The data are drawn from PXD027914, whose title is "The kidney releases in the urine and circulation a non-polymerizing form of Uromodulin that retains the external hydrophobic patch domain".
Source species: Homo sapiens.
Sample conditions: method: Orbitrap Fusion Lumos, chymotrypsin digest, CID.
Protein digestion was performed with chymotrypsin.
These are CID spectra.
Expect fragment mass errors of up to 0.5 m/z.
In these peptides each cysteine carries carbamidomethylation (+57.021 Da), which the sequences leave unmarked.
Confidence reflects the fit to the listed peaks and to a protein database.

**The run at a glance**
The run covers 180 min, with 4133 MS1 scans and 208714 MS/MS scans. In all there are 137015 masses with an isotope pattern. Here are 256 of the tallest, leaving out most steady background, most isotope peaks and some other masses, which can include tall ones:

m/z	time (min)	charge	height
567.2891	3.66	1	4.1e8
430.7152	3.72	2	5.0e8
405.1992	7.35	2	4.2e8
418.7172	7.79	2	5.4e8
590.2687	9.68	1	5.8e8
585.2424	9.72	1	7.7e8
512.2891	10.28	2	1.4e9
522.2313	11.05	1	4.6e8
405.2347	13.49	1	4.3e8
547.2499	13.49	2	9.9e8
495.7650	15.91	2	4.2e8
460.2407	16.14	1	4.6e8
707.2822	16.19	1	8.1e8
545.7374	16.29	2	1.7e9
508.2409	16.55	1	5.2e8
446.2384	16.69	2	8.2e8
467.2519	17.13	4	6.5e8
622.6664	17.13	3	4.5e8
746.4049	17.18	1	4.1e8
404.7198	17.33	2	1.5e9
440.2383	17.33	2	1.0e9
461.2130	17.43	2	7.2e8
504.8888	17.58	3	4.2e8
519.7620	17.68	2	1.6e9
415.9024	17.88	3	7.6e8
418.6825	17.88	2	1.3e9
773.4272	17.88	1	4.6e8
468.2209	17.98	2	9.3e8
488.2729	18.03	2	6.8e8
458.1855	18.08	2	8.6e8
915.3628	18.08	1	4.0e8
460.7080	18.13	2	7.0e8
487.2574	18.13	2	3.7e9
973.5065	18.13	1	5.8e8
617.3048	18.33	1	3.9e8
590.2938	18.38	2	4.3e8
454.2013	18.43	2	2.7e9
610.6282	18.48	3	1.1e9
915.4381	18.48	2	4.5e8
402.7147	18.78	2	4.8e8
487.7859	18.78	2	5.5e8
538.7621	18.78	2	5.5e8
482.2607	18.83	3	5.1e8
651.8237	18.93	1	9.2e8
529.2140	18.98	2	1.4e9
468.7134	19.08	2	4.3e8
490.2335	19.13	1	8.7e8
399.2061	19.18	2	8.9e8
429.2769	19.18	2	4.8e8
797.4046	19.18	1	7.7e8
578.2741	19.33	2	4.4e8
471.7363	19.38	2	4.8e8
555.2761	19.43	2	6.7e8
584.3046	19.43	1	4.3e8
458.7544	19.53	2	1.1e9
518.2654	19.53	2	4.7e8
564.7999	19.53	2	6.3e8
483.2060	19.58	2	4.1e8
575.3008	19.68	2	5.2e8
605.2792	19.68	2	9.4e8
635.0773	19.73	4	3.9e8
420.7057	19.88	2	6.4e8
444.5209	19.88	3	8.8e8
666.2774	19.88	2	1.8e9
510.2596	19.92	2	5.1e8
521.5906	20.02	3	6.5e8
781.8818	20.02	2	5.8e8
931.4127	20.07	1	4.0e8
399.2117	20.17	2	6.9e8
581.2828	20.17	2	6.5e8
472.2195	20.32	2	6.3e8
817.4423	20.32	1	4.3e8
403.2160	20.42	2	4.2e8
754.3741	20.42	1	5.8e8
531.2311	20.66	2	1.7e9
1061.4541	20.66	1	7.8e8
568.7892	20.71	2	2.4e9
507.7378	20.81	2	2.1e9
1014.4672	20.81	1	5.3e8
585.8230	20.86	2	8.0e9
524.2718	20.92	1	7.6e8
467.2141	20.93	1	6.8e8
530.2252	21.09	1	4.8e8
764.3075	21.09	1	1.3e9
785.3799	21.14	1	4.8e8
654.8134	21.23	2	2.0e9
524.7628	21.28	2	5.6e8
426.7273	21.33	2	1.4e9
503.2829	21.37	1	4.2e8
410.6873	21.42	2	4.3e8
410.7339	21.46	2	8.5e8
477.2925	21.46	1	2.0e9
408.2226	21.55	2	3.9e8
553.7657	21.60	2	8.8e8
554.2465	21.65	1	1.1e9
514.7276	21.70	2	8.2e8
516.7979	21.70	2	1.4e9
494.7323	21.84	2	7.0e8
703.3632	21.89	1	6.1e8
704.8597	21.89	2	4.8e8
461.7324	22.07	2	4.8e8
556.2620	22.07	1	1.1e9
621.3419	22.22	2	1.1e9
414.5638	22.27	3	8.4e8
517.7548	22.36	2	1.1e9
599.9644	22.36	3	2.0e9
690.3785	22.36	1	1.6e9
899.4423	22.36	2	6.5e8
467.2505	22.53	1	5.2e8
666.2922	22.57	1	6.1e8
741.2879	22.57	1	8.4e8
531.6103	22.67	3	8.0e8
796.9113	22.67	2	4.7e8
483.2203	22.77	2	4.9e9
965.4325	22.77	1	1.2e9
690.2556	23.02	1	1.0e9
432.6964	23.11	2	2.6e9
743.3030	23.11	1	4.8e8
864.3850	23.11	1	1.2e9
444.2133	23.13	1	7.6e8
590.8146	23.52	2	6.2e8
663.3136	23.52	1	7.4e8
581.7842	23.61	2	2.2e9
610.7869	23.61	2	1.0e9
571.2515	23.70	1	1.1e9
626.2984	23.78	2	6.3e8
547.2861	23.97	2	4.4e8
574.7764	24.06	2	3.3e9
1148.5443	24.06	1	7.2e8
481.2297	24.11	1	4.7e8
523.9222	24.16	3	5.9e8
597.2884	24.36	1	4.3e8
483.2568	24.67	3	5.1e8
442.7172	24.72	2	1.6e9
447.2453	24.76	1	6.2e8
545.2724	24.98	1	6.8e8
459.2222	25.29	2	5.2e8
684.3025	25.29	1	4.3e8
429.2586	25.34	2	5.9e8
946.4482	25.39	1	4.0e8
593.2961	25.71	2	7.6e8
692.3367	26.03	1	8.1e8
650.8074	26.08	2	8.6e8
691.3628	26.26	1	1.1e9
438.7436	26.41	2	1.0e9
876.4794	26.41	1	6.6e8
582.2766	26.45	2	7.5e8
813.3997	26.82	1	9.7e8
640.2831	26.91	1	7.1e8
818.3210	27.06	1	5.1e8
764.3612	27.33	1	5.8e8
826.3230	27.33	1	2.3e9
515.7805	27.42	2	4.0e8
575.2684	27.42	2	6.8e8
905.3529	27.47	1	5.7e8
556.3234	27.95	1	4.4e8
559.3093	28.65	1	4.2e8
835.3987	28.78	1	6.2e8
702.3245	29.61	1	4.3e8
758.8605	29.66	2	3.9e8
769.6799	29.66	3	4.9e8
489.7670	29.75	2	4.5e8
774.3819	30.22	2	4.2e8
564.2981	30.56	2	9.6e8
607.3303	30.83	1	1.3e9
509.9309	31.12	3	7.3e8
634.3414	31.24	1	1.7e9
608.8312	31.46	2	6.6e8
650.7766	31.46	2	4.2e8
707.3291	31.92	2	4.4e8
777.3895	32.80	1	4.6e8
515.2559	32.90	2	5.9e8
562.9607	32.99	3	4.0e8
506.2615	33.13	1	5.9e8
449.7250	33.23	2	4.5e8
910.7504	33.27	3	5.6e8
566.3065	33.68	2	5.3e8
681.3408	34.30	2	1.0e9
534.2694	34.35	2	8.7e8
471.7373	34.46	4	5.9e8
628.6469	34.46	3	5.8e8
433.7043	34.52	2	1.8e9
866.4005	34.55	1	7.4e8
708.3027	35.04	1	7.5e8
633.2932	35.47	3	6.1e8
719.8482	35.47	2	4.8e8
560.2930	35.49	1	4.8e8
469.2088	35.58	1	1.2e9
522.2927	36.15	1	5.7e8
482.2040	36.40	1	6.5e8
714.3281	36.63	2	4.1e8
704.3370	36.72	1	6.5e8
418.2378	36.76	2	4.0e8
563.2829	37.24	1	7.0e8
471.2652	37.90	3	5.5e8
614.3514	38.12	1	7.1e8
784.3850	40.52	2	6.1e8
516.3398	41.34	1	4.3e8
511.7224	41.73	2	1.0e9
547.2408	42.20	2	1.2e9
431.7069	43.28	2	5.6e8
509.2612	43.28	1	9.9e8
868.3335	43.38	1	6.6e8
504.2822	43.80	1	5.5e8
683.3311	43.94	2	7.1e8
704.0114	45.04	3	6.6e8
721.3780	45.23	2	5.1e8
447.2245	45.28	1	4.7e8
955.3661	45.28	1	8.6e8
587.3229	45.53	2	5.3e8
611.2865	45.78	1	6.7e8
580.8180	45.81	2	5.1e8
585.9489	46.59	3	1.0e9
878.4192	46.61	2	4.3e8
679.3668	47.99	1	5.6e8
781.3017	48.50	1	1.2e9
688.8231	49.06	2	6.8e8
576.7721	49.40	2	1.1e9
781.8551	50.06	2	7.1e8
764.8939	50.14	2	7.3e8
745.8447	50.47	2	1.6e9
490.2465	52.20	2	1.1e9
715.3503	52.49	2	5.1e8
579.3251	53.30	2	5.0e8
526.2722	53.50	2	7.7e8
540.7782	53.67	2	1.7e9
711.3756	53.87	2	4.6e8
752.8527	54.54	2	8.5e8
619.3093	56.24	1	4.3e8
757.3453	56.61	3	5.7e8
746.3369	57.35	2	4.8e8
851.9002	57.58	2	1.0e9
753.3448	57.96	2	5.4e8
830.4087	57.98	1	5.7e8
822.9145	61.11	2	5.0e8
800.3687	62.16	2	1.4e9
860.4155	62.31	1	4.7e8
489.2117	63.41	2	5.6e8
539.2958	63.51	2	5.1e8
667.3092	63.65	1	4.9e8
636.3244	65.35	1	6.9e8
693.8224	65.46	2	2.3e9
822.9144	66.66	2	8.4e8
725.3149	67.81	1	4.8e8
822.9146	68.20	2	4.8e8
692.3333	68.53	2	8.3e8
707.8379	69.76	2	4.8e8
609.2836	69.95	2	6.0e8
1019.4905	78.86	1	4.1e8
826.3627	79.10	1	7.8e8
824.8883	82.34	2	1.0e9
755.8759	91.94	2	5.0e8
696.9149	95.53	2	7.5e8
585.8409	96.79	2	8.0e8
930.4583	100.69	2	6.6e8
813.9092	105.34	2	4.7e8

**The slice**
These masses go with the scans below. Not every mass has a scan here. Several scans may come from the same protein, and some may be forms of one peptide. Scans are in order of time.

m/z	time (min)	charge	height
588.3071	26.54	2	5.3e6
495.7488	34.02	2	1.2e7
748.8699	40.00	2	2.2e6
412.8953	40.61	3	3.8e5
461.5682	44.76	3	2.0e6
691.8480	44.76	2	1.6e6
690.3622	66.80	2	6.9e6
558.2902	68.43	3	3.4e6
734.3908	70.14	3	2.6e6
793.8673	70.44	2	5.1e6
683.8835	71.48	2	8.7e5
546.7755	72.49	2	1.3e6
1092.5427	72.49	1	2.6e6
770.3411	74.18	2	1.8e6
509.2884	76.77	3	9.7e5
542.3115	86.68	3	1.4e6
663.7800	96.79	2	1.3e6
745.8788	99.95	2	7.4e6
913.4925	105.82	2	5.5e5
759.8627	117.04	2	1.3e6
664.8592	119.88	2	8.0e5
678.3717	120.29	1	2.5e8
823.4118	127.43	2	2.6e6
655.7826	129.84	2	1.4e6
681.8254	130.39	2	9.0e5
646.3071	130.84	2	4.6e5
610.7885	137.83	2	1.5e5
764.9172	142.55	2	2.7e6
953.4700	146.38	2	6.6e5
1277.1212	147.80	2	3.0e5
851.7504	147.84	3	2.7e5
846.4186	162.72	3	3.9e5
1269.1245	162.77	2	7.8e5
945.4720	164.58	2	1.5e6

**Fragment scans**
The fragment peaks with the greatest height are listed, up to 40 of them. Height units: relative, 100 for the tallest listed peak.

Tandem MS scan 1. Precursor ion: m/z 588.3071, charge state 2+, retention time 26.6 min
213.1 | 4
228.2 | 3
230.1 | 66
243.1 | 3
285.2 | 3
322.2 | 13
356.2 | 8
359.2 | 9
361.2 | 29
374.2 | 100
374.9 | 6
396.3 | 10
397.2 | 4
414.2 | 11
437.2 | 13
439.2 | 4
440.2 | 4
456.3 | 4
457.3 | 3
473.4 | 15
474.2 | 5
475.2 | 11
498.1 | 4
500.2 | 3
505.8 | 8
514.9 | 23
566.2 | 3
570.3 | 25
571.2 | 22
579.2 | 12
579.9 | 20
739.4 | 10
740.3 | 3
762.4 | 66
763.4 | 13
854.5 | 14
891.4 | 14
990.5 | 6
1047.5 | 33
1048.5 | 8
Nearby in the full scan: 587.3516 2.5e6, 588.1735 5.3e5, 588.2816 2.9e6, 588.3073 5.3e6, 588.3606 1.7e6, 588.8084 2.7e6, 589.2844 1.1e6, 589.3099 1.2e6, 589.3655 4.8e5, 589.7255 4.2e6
Match: KGVEPVEDRF [firm]
Ion assignments:
285.2,b3
322.2,y2
396.3,b4-H2O
414.2,b4
437.2,y3
505.8,b9 2+
566.2,y4
579.2,p-H2O 2+
739.4,b7
740.3,b7 isotope
762.4,y6
763.4,y6 isotope
854.5,b8
891.4,y7
990.5,y8
1047.5,y9
1048.5,y9 isotope

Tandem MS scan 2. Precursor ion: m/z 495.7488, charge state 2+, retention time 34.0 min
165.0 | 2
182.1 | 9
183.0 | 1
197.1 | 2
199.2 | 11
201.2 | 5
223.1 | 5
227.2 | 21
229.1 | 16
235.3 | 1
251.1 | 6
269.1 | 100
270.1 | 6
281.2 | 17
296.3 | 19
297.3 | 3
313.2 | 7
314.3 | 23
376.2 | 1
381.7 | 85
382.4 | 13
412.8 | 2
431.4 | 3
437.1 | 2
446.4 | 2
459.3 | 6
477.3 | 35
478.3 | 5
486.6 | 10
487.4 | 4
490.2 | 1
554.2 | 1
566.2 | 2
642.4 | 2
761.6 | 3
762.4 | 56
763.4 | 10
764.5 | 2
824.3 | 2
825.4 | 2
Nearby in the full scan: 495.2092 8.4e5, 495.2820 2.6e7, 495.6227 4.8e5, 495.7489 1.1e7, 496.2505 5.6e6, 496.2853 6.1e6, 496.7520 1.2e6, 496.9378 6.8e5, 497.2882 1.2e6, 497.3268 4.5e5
Match: VEPVEDRF [firm]
Ion assignments:
201.2,a2
229.1,b2
381.7,y6 2+
446.4,y7 2+
486.6,p-H2O 2+
762.4,y6
763.4,y6 isotope
825.4,b7

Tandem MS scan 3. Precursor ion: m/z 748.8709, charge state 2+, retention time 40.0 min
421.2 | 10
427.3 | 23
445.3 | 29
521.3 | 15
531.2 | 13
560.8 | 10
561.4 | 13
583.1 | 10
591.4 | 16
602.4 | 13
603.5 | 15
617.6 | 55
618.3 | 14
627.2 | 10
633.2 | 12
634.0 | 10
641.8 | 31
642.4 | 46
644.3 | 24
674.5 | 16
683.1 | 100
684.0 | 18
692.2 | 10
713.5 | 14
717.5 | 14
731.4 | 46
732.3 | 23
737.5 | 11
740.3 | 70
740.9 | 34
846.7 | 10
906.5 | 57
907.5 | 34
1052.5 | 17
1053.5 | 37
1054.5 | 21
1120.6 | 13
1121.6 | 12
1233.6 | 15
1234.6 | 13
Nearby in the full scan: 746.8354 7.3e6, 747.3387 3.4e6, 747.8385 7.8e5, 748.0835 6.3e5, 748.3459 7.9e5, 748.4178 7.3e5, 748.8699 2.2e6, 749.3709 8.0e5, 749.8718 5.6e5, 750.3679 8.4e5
Match: TITQFPTHGHIMN [firm]
Ion assignments:
427.3,b4-NH3
591.4,b5
617.6,b11 2+
641.8,y11 2+
683.1,b12 2+
740.3,p-H2O 2+
906.5,y8
907.5,y8 isotope
1053.5,y9
1054.5,y9 isotope
1120.6,b10
1233.6,b11
1234.6,b11 isotope

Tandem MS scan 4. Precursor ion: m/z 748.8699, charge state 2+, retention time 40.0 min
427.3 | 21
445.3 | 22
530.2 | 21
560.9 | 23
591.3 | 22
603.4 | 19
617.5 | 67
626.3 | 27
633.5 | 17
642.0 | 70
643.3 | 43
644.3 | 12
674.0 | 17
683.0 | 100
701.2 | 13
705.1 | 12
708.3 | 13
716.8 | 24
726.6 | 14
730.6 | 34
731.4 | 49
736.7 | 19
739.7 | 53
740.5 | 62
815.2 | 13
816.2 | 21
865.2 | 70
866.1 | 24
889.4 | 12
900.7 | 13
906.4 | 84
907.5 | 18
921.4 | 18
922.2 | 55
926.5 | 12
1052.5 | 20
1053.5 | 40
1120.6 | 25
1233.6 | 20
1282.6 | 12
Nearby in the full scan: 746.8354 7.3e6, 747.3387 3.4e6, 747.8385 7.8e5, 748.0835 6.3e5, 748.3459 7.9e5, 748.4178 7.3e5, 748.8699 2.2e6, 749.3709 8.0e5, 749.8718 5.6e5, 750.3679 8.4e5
The same precursor as scan 3 and at about the same time. The peaks in common include that scan's b5, b10, b11, b11 2+, b12 2+, y8, y9 and y11 2+.
Match: TITQFPTHGHIMN [firm]
Ion assignments:
427.3,b4-NH3
560.9,b10 2+
591.3,b5
617.5,b11 2+
642.0,y11 2+
683.0,b12 2+
708.3,y6
739.7,p-H2O 2+
889.4,y8-NH3
906.4,y8
907.5,y8 isotope
926.5,b8
1053.5,y9
1120.6,b10
1233.6,b11
1282.6,y11

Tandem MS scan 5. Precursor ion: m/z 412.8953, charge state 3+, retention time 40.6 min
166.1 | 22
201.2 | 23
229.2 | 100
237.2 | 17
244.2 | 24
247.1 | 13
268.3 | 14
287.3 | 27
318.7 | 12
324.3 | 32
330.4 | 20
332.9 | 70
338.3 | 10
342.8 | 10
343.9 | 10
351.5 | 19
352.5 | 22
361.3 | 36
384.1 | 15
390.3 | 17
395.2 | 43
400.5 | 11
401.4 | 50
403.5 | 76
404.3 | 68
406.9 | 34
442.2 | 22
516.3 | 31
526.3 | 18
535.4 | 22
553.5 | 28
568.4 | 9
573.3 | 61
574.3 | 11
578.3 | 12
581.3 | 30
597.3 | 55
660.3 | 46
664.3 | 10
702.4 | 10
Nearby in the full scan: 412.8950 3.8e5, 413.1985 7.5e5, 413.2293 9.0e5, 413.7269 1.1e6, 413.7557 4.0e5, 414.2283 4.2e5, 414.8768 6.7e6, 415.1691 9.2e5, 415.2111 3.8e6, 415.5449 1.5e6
Match: VHLGQEGIRDL [firm]
Ion assignments:
237.2,b2
247.1,y2
268.3,b5 2+
287.3,y5 2+
332.9,b6 2+
342.8,y6-H2O 2+
361.3,b7 2+
406.9,p-H2O 3+
516.3,y4
535.4,b5
553.5,b10 2+
573.3,y5
574.3,y5 isotope
664.3,b6
702.4,y6

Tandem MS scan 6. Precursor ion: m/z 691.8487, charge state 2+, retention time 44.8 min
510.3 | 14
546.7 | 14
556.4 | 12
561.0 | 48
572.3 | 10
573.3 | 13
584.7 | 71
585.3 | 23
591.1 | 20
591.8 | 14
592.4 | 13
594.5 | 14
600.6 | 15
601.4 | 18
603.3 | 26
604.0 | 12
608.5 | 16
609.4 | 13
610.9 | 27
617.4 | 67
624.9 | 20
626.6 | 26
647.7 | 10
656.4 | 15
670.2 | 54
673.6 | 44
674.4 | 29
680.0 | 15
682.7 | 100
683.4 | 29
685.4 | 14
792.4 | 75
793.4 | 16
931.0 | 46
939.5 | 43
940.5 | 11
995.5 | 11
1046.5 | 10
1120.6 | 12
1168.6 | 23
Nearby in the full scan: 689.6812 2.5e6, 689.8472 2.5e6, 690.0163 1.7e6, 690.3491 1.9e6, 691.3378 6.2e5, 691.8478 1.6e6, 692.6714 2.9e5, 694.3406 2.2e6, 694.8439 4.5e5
Compared with scan 4, the neutral mass is about 114.04 Da lighter. The peaks in common include that scan's b10, b10 2+ and b11 2+. Moved by the same mass, divided by the ion's charge: scan 4's y8 to 792.4 (y7 here), y9 to 939.5 (y8 here), y11 to 1168.6 (y10 here), y11 2+ to 584.7 (y10 2+ here).
Match: TITQFPTHGHIM [firm]
Ion assignments:
561.0,b10 2+
573.3,b5-H2O
584.7,y10 2+
617.4,b11 2+
682.7,p-H2O 2+
792.4,y7
793.4,y7 isotope
939.5,y8
940.5,y8 isotope
1120.6,b10
1168.6,y10

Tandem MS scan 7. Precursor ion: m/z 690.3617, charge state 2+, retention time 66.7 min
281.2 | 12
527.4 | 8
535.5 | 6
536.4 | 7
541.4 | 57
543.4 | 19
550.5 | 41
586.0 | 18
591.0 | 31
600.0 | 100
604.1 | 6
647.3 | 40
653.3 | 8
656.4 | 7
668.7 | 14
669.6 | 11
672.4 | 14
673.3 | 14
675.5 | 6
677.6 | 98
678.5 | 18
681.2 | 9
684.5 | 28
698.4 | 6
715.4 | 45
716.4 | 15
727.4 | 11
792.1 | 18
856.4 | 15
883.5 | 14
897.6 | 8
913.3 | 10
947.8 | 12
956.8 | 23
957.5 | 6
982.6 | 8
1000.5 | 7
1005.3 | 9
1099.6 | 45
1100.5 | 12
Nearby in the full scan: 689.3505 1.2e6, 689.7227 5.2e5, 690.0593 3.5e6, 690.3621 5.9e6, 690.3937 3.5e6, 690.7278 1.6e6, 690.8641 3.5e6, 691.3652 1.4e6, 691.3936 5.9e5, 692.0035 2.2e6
Match: TQRDILEGSVVY [firm]
Ion assignments:
281.2,y2
550.5,b10 2+
600.0,b11 2+
653.3,y6
681.2,p-H2O 2+
727.4,b6
856.4,b7
913.3,b8
982.6,b9-H2O
1000.5,b9
1099.6,b10
1100.5,b10 isotope

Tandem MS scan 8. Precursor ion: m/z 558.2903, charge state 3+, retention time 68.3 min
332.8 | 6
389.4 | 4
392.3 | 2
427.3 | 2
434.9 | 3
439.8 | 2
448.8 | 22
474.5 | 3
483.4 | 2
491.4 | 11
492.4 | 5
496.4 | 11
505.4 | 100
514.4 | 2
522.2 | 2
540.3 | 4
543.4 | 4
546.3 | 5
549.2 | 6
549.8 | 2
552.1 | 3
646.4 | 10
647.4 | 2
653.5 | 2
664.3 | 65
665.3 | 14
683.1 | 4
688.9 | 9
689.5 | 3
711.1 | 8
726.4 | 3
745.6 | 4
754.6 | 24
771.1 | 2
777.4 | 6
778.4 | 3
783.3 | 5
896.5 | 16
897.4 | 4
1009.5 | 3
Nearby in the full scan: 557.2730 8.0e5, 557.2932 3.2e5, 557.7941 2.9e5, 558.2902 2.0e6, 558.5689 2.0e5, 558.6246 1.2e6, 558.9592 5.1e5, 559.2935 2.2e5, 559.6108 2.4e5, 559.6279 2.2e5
Match: THTSGEIGLLPKADSF [firm]
Ion assignments:
332.8,y6 2+
392.3,b8 2+
448.8,b9 2+
496.4,b10-H2O 2+
505.4,b10 2+
646.4,y6-H2O
664.3,y6
665.3,y6 isotope
711.1,b14 2+
726.4,b7
754.6,b15 2+
777.4,y7
778.4,y7 isotope
783.3,b8
896.5,b9
897.4,b9 isotope
1009.5,b10

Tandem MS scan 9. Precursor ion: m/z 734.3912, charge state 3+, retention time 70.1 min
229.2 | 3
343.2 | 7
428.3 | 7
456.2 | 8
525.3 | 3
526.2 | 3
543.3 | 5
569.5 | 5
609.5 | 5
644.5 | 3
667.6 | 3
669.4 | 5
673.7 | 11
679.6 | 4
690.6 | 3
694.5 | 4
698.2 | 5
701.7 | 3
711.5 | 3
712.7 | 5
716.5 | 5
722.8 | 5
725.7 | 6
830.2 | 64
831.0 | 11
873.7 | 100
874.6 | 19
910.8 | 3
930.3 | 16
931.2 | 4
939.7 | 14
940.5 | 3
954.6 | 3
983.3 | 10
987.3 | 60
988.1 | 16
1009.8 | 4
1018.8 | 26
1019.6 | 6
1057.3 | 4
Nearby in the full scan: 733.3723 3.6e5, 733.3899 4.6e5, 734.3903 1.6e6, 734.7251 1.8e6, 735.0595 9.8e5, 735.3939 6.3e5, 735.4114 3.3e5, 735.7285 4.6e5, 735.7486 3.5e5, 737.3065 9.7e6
Match: VENISPAPGSEKSRAGIAISAF [good]
Ion assignments:
229.2,b2
343.2,b3
428.3,a4
456.2,b4
525.3,b5-H2O
526.2,b5-NH3
543.3,b5
673.7,b21-H2O 3+ or b21-NH3 3+
711.5,b7
830.2,y17 2+
873.7,y18 2+
930.3,y19 2+
939.7,b19 2+
983.3,b20 2+
987.3,y20 2+
1018.8,b21 2+

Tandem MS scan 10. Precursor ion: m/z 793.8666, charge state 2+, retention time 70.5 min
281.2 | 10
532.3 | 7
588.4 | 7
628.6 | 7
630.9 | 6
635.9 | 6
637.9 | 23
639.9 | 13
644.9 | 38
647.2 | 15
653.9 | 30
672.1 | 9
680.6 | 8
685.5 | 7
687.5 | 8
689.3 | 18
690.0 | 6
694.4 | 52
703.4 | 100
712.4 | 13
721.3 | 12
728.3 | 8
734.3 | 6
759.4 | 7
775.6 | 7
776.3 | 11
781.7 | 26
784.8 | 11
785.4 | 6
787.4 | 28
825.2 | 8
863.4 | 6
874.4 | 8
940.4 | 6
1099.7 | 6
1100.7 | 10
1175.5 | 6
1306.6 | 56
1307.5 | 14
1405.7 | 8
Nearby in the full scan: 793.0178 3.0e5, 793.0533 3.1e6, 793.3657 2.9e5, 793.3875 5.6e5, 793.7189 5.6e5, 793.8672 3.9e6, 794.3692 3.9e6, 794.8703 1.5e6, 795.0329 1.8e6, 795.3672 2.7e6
Match: MATDLDSEDKSLVY [firm]
Ion assignments:
281.2,y2
532.3,b5
644.9,b12-H2O 2+
647.2,b6
653.9,b12 2+
694.4,b13-H2O 2+
703.4,b13 2+
728.3,y13 2+
734.3,b7
784.8,p-H2O 2+
863.4,b8
940.4,y8
1175.5,b11-H2O
1306.6,b12
1307.5,b12 isotope
1405.7,b13

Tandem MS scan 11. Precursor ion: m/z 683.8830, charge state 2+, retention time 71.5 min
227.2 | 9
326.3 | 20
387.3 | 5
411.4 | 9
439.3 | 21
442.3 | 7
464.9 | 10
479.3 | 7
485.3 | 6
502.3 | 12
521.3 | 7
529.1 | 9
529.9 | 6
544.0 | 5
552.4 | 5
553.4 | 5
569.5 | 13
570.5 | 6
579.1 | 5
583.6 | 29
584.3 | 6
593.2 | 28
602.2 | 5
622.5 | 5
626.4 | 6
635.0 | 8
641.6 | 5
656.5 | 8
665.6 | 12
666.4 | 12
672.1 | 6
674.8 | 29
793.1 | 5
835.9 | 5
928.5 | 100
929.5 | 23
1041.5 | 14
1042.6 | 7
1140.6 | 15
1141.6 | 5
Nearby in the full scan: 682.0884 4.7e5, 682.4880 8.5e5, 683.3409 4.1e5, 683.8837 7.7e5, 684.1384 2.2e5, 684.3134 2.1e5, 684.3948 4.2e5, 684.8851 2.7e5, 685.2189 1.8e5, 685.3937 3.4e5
Match: IIVIPVDDETPR [good]
Ion assignments:
227.2,b2
326.3,b3
411.4,a4
439.3,b4
464.9,y8 2+
485.3,y4-NH3
502.3,y4
521.3,y9 2+
674.8,p-H2O 2+
928.5,y8
929.5,y8 isotope
1041.5,y9
1042.6,y9 isotope
1140.6,y10
1141.6,y10 isotope

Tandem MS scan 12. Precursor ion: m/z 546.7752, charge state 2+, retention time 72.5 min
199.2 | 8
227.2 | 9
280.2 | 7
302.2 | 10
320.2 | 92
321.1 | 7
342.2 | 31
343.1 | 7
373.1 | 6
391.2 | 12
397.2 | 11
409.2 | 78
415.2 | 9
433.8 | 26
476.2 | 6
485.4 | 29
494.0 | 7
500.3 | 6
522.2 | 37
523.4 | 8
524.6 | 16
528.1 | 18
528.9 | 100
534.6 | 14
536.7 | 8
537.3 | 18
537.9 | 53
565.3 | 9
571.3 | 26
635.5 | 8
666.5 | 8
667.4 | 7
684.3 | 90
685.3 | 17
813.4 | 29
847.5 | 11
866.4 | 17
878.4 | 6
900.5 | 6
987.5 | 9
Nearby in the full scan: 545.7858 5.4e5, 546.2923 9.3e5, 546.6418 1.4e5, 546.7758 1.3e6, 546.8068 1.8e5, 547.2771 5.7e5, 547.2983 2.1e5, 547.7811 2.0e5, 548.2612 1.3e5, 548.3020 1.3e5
Match: TLDQIIESSS [firm]
Ion assignments:
280.2,y3
302.2,a3
391.2,y4-H2O
409.2,y4
522.2,y5
523.4,y5 isotope
537.9,p-H2O 2+
571.3,b5
635.5,y6
666.5,b6-H2O
684.3,b6
685.3,b6 isotope
813.4,b7
878.4,y8
900.5,b8
987.5,b9

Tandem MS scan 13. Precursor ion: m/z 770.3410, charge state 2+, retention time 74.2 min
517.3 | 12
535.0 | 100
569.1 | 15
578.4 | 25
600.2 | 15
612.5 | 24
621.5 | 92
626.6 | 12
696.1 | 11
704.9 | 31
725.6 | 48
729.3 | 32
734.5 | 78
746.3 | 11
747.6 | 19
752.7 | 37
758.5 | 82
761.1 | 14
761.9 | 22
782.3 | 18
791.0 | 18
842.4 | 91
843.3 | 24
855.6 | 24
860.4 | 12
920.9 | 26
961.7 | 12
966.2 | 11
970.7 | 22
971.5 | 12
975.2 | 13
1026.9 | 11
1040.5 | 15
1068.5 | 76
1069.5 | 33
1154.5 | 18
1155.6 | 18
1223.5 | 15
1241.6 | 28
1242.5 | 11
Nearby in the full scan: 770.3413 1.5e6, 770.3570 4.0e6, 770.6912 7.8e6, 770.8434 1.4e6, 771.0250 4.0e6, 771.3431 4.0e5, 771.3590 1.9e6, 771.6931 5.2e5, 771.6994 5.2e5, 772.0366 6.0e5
Match: no peptide assigned

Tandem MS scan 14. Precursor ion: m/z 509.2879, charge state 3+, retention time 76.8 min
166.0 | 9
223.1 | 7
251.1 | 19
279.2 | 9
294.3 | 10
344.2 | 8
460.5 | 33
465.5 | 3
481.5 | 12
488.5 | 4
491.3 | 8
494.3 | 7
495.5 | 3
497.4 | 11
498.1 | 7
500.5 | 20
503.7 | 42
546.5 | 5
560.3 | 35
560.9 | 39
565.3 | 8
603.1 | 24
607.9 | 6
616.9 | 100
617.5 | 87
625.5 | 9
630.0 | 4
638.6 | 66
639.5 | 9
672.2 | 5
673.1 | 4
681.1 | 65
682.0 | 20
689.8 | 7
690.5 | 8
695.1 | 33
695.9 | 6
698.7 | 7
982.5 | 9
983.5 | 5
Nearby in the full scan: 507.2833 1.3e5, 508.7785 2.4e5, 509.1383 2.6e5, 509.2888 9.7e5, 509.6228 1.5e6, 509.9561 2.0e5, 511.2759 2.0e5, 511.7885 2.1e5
Match: HLGQEGIRDLIKF [firm]
Ion assignments:
166.0,y1
223.1,a2
251.1,b2
294.3,y2
481.5,y8 2+
560.3,b10 2+
565.3,b5
607.9,b11-H2O 2+
616.9,b11 2+
638.6,y11 2+
681.1,b12 2+
695.1,y12 2+

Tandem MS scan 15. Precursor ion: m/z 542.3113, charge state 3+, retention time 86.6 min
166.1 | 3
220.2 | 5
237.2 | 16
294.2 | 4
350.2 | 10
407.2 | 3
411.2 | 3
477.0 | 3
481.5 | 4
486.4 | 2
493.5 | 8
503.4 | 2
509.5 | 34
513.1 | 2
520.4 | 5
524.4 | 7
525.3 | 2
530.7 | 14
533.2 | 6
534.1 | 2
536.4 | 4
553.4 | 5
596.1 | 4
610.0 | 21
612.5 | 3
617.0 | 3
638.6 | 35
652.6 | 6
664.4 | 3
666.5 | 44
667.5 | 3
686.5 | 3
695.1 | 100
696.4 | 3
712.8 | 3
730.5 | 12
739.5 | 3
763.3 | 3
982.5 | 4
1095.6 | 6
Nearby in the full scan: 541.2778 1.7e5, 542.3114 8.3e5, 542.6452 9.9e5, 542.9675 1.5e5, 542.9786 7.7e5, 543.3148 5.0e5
Compared with scan 14, the neutral mass is about 99.07 Da heavier. The peaks in common include that scan's y1, y2, y8 2+, y11 2+ and y12 2+. Shifted by that mass, divided by the ion's charge: scan 14's b2 to 350.2 (b3 here), b5 to 664.4 (b6 here), b11 2+ to 666.5 (b12 2+ here), b12 2+ to 730.5 (b13 2+ here).
Match: VHLGQEGIRDLIKF [firm]
Ion assignments:
166.1,y1
237.2,b2
294.2,y2
350.2,b3
481.5,y8 2+
509.5,y13 3+
520.4,y4
553.4,b10 2+
610.0,y10 2+ or b11 2+
638.6,y11 2+
664.4,b6
666.5,b12 2+
695.1,y12 2+
730.5,b13 2+

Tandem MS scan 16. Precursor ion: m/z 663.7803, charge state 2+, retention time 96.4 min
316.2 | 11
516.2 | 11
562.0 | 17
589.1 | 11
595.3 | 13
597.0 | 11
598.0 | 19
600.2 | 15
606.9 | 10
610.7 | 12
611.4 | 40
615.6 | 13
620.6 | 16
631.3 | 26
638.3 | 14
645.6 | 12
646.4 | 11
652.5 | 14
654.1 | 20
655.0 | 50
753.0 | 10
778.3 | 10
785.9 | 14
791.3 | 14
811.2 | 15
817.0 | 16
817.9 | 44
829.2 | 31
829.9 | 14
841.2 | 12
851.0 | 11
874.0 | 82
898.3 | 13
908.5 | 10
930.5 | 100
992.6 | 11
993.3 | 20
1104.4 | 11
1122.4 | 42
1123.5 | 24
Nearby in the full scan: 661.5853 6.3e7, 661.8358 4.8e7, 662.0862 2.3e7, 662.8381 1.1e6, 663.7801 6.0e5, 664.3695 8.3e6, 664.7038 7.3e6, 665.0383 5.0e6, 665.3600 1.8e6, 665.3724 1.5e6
Match: N[Deamidated]LSLSDM[Oxidation]SQEW [good]
Ion assignments:
316.2,b3
516.2,b5
631.3,b6
655.0,p-H2O 2+
778.3,b7
811.2,y6
898.3,y7
993.3,b9
1104.4,b10-H2O
1122.4,b10
1123.5,b10 isotope

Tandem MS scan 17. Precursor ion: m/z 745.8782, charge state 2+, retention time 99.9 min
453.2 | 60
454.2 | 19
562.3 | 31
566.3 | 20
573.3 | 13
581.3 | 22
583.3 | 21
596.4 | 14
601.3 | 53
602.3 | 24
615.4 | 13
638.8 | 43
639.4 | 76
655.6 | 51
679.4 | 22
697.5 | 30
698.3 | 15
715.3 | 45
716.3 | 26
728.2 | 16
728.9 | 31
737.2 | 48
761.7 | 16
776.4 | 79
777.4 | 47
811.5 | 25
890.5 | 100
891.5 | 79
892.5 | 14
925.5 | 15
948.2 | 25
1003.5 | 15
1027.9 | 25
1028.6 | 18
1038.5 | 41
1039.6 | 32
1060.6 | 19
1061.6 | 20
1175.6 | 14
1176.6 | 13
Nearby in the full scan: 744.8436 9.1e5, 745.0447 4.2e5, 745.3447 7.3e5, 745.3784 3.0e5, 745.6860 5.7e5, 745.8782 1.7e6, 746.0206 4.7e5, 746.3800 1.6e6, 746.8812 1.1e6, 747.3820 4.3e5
Match: DVTDGINPLIDRY [firm]
Ion assignments:
453.2,y3
454.2,y3 isotope
566.3,y4
573.3,a6
583.3,b6-H2O
601.3,b6
602.3,b6 isotope
638.8,y11 2+
655.6,b12 2+
679.4,y5
715.3,b7
716.3,b7 isotope
737.2,p-H2O 2+
776.4,y6
777.4,y6 isotope
890.5,y7
925.5,b9
1003.5,y8
1038.5,b10
1039.6,b10 isotope
1060.6,y9
1175.6,y10
1176.6,y10 isotope

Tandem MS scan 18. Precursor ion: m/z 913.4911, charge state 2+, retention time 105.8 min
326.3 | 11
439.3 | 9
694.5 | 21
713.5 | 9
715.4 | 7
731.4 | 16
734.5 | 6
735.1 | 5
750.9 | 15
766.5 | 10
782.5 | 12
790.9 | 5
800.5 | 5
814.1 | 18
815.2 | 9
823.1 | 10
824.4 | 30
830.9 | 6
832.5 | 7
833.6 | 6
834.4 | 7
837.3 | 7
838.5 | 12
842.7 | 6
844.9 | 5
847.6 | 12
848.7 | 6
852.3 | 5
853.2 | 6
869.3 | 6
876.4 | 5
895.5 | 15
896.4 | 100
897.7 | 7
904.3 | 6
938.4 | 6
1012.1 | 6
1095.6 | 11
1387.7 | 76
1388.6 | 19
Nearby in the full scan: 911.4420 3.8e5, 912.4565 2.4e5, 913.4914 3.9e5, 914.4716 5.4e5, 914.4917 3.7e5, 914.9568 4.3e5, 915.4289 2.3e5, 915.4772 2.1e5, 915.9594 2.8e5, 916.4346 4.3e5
Relative to scan 11, this peptide measures about 459.22 Da heavier. Recurring here: scan 11's b3 and b4. Moved by the same mass, divided by the ion's charge: scan 11's y8 to 1387.7 (y12 here), y8 2+ to 694.5 (y12 2+ here), y9 2+ to 750.9 (y13 2+ here).
Match: IIVIPVDDETPRMTIN [firm]
Ion assignments:
326.3,b3
439.3,b4
694.5,y12 2+
713.5,y6-H2O
731.4,y6
750.9,y13 2+
800.5,y14 2+
832.5,y7
838.5,b15-H2O 2+
847.6,b15 2+ or b8-H2O
1095.6,b10
1387.7,y12
1388.6,y12 isotope

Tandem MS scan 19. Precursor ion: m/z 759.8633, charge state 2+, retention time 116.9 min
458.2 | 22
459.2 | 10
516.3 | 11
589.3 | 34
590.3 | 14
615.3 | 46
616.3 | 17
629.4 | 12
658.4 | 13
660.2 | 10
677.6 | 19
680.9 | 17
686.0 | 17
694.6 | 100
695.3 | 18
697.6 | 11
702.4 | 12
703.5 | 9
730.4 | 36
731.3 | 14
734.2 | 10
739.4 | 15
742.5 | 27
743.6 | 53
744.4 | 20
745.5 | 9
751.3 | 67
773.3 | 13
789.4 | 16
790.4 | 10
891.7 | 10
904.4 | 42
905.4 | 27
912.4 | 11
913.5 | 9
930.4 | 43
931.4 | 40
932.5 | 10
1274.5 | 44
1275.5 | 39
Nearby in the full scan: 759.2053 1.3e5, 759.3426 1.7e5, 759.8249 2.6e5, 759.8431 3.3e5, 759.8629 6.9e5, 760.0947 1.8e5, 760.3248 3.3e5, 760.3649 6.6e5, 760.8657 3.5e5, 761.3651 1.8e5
Match: ISAEDVDSLNDDIL [good]
Ion assignments:
458.2,y4-NH3
516.3,b5
589.3,y5
590.3,y5 isotope
615.3,b6
616.3,b6 isotope
702.4,y6
730.4,b7
731.3,b7 isotope
751.3,p-H2O 2+
789.4,y7
790.4,y7 isotope
904.4,y8
905.4,y8 isotope
912.4,b9-H2O
930.4,b9
1274.5,b12
1275.5,b12 isotope

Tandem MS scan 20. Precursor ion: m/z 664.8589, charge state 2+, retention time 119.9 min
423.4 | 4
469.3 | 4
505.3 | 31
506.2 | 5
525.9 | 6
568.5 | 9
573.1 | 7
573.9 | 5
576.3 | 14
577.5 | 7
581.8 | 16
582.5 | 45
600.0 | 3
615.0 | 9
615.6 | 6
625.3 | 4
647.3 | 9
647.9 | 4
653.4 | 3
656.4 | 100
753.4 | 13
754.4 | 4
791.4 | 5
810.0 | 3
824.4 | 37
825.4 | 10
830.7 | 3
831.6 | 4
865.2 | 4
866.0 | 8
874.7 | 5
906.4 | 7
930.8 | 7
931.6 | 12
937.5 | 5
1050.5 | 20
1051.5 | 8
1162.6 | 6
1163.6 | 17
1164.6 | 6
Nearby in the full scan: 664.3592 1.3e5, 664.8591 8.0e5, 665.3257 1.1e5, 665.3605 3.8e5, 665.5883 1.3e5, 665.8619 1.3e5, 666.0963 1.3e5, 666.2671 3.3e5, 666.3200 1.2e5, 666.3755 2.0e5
Match: ILPVDSQAPEIF [firm]
Ion assignments:
423.4,b4
505.3,y4
506.2,y4 isotope
576.3,y5
577.5,y5 isotope
625.3,b6
753.4,b7
754.4,b7 isotope
791.4,y7
824.4,b8
825.4,b8 isotope
906.4,y8
1050.5,b10
1051.5,b10 isotope
1163.6,b11
1164.6,b11 isotope

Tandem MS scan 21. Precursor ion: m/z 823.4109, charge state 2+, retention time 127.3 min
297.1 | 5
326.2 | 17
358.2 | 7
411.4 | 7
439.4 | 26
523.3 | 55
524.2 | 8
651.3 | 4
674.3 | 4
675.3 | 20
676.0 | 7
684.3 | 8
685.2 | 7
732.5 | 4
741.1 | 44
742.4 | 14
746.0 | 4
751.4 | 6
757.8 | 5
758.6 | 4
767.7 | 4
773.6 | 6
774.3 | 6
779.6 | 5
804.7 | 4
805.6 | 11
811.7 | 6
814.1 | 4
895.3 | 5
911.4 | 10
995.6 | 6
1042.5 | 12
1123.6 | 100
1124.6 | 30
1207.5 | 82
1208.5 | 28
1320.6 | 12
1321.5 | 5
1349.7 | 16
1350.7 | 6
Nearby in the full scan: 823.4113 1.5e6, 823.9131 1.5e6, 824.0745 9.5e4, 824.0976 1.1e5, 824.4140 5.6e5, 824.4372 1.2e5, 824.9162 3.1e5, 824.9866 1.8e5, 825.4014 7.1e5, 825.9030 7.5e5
Match: IVIIPTNDEQPEMF [good]
Ion assignments:
297.1,y2
326.2,b3
411.4,a4
439.4,b4
523.3,y4
524.2,y4 isotope
651.3,y5
751.4,b7
895.3,y7
995.6,b9
1123.6,b10
1124.6,b10 isotope
1207.5,y10
1208.5,y10 isotope
1320.6,y11
1321.5,y11 isotope
1349.7,b12
1350.7,b12 isotope

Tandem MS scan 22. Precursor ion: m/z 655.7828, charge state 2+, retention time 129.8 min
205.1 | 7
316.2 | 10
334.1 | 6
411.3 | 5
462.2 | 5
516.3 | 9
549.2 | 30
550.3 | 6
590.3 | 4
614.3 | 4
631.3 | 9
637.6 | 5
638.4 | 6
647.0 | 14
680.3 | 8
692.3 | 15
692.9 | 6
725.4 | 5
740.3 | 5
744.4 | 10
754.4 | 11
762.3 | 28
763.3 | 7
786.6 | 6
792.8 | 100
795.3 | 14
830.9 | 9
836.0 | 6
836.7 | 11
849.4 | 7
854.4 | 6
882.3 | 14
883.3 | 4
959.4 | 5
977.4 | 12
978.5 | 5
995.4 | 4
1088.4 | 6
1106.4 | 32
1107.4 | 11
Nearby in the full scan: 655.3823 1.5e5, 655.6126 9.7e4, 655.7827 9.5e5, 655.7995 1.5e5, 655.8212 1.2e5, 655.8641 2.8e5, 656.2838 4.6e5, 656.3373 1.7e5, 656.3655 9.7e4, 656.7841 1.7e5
Compared with scan 16, the neutral mass is about 16.00 Da lighter. The peaks in common include scan 16's b3, b5 and b6. Moved by the same mass: scan 16's b7 to 762.3, b9 to 977.4, b10 to 1106.4, y6 to 795.3, y7 to 882.3.
Match: N[Deamidated]LSLSDMSQEW [firm]
Ion assignments:
205.1,y1
316.2,b3
334.1,y2
411.3,b4-H2O
462.2,y3
516.3,b5
549.2,y4
550.3,y4 isotope
614.3,b6-NH3
631.3,b6
647.0,p-H2O 2+
680.3,y5
744.4,b7-H2O
762.3,b7
763.3,b7 isotope
795.3,y6
849.4,b8
882.3,y7
883.3,y7 isotope
959.4,b9-H2O
977.4,b9
995.4,y8
1088.4,b10-H2O
1106.4,b10
1107.4,b10 isotope

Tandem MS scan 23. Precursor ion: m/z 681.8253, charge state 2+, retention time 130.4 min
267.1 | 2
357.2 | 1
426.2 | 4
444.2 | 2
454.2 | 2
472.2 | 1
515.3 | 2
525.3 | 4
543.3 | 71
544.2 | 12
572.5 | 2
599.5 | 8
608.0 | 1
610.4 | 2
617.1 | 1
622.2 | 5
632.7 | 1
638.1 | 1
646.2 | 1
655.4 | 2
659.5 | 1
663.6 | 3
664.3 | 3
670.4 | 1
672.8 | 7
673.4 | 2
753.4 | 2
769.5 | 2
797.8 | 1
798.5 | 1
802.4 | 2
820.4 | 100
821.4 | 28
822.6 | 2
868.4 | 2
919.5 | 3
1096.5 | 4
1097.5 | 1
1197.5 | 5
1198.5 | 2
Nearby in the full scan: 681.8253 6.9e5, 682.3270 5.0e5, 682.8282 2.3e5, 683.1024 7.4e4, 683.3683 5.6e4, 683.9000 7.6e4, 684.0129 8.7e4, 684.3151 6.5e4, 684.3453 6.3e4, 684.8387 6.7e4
Match: AADADVPLDDLTF [firm]
Ion assignments:
267.1,y2
426.2,b5-H2O
444.2,b5
515.3,a6
525.3,b6-H2O
543.3,b6
544.2,b6 isotope
610.4,y5
622.2,b7-H2O
672.8,p-H2O 2+
753.4,b8
802.4,y7-H2O
820.4,y7
821.4,y7 isotope
868.4,b9
919.5,y8
1096.5,b11
1097.5,b11 isotope
1197.5,b12
1198.5,b12 isotope

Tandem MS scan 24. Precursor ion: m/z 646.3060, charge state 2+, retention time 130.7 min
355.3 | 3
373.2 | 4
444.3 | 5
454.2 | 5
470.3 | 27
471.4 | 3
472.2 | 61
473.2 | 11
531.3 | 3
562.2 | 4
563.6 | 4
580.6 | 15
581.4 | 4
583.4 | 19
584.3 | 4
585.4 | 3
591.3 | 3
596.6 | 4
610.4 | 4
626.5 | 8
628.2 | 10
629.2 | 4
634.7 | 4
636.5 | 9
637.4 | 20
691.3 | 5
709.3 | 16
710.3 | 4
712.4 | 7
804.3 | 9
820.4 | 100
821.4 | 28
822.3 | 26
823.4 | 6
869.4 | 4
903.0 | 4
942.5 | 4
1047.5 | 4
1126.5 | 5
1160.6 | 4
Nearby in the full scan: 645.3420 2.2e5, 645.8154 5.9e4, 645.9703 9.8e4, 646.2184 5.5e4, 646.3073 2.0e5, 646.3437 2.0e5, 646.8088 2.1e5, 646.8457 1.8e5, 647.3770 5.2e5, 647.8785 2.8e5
Against scan 23, this peptide measures about 71.04 Da lighter. Recurring here: scan 23's y5 and y7. Shifted by that mass: that scan's b5 to 373.2 (b4 here), b6 to 472.2 (b5 here), b12 to 1126.5 (b11 here).
Match: ADADVPLDDLTF [good]
Ion assignments:
355.3,b4-H2O
373.2,b4
444.3,a5
454.2,b5-H2O
472.2,b5
473.2,b5 isotope
610.4,y5
637.4,p-H2O 2+
820.4,y7
821.4,y7 isotope
1126.5,b11

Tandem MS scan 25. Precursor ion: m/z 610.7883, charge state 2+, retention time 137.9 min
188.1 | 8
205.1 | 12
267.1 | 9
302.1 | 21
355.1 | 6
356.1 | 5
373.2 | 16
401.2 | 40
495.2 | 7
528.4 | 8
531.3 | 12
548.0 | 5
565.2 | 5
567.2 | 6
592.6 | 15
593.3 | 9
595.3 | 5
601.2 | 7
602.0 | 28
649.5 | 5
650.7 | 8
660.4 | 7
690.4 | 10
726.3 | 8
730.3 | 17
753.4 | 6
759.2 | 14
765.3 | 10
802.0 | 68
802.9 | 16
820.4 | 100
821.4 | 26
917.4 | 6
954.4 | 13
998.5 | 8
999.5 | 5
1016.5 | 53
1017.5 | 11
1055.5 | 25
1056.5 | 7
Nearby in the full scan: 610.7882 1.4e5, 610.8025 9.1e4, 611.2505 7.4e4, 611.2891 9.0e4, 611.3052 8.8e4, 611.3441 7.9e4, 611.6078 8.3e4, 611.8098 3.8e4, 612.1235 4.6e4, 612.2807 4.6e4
Compared with scan 24, the neutral mass is about 71.04 Da lighter. The peaks in common include scan 24's y7. Shifted by that mass: scan 24's b4 to 302.1 (b3 here), b5 to 401.2 (b4 here), b11 to 1055.5 (b10 here).
Match: DADVPLDDLTF [firm]
Ion assignments:
267.1,y2
302.1,b3
373.2,a4
401.2,b4
495.2,y4
593.3,b6-H2O
602.0,p-H2O 2+
726.3,b7
820.4,y7
821.4,y7 isotope
954.4,b9
1016.5,y9-H2O
1017.5,y9-H2O isotope
1055.5,b10
1056.5,b10 isotope

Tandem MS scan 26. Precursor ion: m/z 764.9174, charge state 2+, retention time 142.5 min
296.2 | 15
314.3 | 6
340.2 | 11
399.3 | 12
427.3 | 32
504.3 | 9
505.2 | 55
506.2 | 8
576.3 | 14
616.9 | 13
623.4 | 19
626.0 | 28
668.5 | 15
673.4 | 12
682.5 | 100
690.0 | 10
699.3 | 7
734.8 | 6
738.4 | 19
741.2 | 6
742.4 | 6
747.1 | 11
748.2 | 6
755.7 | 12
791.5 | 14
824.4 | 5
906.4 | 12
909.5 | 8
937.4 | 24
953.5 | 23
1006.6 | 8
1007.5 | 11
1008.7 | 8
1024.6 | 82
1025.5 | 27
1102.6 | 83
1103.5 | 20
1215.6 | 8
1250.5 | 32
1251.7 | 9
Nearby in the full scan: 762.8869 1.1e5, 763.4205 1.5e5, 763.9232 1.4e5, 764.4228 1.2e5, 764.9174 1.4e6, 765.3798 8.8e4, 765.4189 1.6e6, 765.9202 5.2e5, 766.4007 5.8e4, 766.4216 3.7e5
Compared with scan 20, the neutral mass is about 200.12 Da heavier. Recurring here: scan 20's y4, y5, y7 and y8. Shifted by that mass: scan 20's b4 to 623.4 (b6 here), b7 to 953.5 (b9 here), b8 to 1024.6 (b10 here), b10 to 1250.5 (b12 here).
Match: VTILPVDSQAPEIF [firm]
Ion assignments:
296.2,b3-H2O
314.3,b3
399.3,a4
427.3,b4
505.2,y4
506.2,y4 isotope
576.3,y5
623.4,b6
738.4,b7
791.5,y7
906.4,y8
953.5,b9
1006.6,b10-H2O
1007.5,b10-NH3
1008.7,b10-NH3 isotope
1024.6,b10
1025.5,b10 isotope
1102.6,y10
1103.5,y10 isotope
1215.6,y11
1250.5,b12
1251.7,b12 isotope

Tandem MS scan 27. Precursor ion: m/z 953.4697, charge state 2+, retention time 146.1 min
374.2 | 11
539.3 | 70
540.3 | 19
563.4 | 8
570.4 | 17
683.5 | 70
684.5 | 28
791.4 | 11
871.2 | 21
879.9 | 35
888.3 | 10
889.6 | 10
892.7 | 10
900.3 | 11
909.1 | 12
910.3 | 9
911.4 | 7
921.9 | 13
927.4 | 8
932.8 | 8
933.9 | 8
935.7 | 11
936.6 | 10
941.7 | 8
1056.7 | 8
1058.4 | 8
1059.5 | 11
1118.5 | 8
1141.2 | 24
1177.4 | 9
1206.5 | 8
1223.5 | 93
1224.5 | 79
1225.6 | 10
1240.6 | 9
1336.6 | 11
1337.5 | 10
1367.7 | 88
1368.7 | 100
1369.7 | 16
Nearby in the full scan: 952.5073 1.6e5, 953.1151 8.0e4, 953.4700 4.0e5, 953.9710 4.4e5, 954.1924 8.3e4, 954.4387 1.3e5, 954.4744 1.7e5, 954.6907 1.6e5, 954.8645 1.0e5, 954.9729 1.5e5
Match: FPIVIIPTNDEQPEM[Oxidation]F [good]
Ion assignments:
539.3,y4
540.3,y4 isotope
570.4,b5
683.5,b6
684.5,b6 isotope
1206.5,y10-NH3
1223.5,y10
1224.5,y10 isotope
1336.6,y11
1337.5,y11 isotope
1367.7,b12

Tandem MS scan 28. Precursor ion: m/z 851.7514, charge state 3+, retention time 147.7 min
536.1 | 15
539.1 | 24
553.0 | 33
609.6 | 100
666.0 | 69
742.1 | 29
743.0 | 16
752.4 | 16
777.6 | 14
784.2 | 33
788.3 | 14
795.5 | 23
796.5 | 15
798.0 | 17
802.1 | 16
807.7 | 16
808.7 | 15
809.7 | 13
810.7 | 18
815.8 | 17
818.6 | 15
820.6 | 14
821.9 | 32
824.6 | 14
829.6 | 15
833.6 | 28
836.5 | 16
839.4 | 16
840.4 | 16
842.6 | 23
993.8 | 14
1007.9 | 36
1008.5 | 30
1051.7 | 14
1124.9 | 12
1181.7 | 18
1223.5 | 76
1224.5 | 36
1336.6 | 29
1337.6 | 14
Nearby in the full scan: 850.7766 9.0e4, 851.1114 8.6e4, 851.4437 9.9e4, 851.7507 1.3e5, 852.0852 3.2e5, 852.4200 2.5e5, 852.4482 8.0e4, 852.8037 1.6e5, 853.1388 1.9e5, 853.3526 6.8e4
Compared with scan 27, the neutral mass is about 647.31 Da heavier. Shared peaks include that scan's y4, y10 and y11.
Match: SERQFFPIVIIPTNDEQPEM[Oxidation]F [good]
Ion assignments:
539.1,y4
553.0,b9 2+
609.6,b10 2+
666.0,b11 2+
795.5,b6
821.9,b14 2+
1007.9,b17 2+
1223.5,y10
1224.5,y10 isotope
1336.6,y11
1337.6,y11 isotope

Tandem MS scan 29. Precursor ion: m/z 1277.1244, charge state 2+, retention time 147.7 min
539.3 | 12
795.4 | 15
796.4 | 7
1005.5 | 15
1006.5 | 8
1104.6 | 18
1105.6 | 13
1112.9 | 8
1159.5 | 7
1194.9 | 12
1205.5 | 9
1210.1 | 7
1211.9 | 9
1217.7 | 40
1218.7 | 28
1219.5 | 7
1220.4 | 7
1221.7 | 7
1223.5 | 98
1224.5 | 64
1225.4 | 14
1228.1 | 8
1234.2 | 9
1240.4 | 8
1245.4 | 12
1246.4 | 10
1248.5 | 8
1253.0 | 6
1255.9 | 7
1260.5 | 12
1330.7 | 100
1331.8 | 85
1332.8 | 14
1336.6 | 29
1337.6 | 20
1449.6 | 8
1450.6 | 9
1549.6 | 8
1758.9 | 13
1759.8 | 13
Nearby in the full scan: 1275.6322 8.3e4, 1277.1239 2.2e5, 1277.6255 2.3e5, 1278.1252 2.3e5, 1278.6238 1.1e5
The same neutral mass as scan 28, in a different charge state and at about the same time. Recurring here: that scan's b6, y4, y10 and y11.
Match: SERQFFPIVIIPTNDEQPEM[Oxidation]F [good]
Ion assignments:
539.3,y4
795.4,b6
796.4,y6
1005.5,b8
1006.5,b8 isotope
1104.6,b9
1105.6,b9 isotope
1194.9,b20 2+
1205.5,y10-H2O
1217.7,b10
1218.7,b10 isotope
1223.5,y10
1224.5,y10 isotope
1330.7,b11
1331.8,b11 isotope
1336.6,y11
1337.6,y11 isotope
1449.6,y12
1450.6,y12 isotope
1758.9,y15
1759.8,y15 isotope

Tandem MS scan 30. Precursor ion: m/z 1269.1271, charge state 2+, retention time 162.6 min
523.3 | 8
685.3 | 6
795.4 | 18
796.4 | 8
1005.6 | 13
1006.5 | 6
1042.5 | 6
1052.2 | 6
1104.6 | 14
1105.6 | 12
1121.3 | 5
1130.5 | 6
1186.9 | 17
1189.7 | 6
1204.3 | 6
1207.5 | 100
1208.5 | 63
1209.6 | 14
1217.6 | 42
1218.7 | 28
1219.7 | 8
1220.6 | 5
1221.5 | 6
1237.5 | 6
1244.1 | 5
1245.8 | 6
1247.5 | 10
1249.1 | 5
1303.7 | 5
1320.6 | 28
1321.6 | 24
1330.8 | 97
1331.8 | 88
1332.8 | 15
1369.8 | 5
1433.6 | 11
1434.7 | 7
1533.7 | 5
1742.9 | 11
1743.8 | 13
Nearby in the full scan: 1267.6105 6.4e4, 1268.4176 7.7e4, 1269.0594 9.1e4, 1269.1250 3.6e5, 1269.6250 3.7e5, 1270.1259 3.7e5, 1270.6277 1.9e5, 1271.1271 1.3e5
Relative to scan 28, the neutral mass is about 15.99 Da lighter. Shared peaks include that scan's b6. Moved by the same mass: that scan's y4 to 523.3, y10 to 1207.5, y11 to 1320.6.
Match: SERQFFPIVIIPTNDEQPEMF [good]
Ion assignments:
523.3,y4
795.4,b6
796.4,b6 isotope
1005.6,b8
1006.5,b8 isotope
1104.6,b9
1105.6,b9 isotope
1186.9,b20 2+
1189.7,a10
1207.5,y10
1208.5,y10 isotope
1217.6,b10
1218.7,b10 isotope
1303.7,y11-NH3
1320.6,y11
1321.6,y11 isotope
1330.8,b11
1331.8,b11 isotope
1433.6,y12
1434.7,y12 isotope
1742.9,y15
1743.8,y15 isotope

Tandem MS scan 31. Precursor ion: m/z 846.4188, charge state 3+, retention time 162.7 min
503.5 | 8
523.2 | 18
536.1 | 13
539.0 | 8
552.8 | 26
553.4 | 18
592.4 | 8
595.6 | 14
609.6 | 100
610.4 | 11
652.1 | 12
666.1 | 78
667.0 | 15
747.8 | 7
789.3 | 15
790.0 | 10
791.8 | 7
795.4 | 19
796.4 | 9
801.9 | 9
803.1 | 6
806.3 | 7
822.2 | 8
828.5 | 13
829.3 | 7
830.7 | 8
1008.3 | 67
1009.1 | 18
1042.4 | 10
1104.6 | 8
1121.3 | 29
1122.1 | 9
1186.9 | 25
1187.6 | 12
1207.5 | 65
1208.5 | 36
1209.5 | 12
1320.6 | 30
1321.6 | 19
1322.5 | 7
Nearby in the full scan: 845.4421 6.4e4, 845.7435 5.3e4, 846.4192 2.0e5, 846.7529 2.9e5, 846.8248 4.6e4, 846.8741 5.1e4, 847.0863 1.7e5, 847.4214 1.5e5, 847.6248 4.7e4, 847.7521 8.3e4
Same neutral mass as scan 30, in a different charge state and at about the same time. Shared peaks include that scan's b6, b9, b20 2+, y4, y10 and y11.
Match: SERQFFPIVIIPTNDEQPEMF [firm]
Ion assignments:
503.5,b8 2+
523.2,y4
552.8,b9 2+
609.6,b10 2+
666.1,b11 2+
795.4,b6
796.4,b6 isotope
822.2,b14 2+
1008.3,b17 2+
1104.6,b9
1121.3,b19 2+
1186.9,b20 2+
1207.5,y10
1208.5,y10 isotope
1320.6,y11
1321.6,y11 isotope

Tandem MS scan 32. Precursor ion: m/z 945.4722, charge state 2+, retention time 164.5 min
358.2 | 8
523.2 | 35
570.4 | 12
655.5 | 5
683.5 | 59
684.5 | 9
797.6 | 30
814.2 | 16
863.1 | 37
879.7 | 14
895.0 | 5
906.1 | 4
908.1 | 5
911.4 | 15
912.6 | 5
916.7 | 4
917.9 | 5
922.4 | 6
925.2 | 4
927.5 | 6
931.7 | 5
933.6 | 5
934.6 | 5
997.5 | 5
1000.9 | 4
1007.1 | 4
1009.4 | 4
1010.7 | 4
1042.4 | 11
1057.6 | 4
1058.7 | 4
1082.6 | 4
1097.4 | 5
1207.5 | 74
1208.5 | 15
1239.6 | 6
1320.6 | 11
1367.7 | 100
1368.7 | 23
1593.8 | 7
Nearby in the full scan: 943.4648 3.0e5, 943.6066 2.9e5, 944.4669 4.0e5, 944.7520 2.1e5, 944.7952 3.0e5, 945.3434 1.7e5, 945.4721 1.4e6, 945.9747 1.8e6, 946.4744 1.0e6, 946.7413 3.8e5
Against scan 27, the neutral mass is about 15.99 Da lighter. The peaks in common include that scan's b5, b6 and b12. Moved by the same mass: scan 27's y4 to 523.2, y10 to 1207.5, y11 to 1320.6.
Match: FPIVIIPTNDEQPEMF [firm]
Ion assignments:
358.2,b3
523.2,y4
570.4,b5
655.5,a6
683.5,b6
684.5,b6 isotope
1009.4,y8
1082.6,a10
1207.5,y10
1208.5,y10 isotope
1239.6,b11
1320.6,y11
1367.7,b12
1368.7,b12 isotope
1593.8,b14

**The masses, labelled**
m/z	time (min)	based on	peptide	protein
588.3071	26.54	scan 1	KGVEPVEDRF	FREM2
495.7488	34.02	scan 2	VEPVEDRF	FREM2
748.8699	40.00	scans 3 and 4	TITQFPTHGHIMN	FREM2
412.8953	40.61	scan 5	VHLGQEGIRDL	FREM2
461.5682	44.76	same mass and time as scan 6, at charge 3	TITQFPTHGHIM	FREM2
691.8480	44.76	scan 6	TITQFPTHGHIM	FREM2
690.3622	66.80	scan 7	TQRDILEGSVVY	FREM2
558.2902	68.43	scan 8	THTSGEIGLLPKADSF	FREM2
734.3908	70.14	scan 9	VENISPAPGSEKSRAGIAISAF	FREM2
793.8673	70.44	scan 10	MATDLDSEDKSLVY	FREM2
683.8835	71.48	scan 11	IIVIPVDDETPR	FREM2
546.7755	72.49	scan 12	TLDQIIESSS	FREM2
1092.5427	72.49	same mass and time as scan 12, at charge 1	TLDQIIESSS	FREM2
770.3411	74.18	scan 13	not assigned	-
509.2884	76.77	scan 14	HLGQEGIRDLIKF	FREM2
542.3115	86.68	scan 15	VHLGQEGIRDLIKF	FREM2
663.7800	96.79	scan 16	N[Deamidated]LSLSDM[Oxidation]SQEW	FREM2
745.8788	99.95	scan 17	DVTDGINPLIDRY	FREM2
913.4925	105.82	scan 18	IIVIPVDDETPRMTIN	FREM2
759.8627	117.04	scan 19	ISAEDVDSLNDDIL	FREM2
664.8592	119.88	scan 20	ILPVDSQAPEIF	FREM2
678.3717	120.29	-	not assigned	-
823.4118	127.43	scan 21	IVIIPTNDEQPEMF	FREM2
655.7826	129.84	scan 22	N[Deamidated]LSLSDMSQEW	FREM2
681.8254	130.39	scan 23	AADADVPLDDLTF	FREM2
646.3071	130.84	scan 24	ADADVPLDDLTF	FREM2
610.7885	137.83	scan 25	DADVPLDDLTF	FREM2
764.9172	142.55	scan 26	VTILPVDSQAPEIF	FREM2
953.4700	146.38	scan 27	FPIVIIPTNDEQPEM[Oxidation]F	FREM2
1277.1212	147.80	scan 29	SERQFFPIVIIPTNDEQPEM[Oxidation]F	FREM2
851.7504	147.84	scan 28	SERQFFPIVIIPTNDEQPEM[Oxidation]F	FREM2
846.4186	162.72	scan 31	SERQFFPIVIIPTNDEQPEMF	FREM2
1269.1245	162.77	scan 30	SERQFFPIVIIPTNDEQPEMF	FREM2
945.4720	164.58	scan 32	FPIVIIPTNDEQPEMF	FREM2

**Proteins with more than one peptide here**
- Scans 1, 2, 3, 4, 5, 6, 7, 8, 9, 10, 11, 12, 14, 15, 16, 17, 18, 19, 20, 21, 22, 23, 24, 25, 26, 27, 28, 29, 30, 31 and 32: 25 peptides of FRAS1-related extracellular matrix protein 2 (FREM2, Q5SZK8). These scans cover residues 1005-1043, 1057-1070, 1090-1103, 1115-1136, 1154-1163, 1174-1194, 1215-1240, 1253-1262, 1294-1309, 1328-1341 and 1383-1409 of its 3169 residues.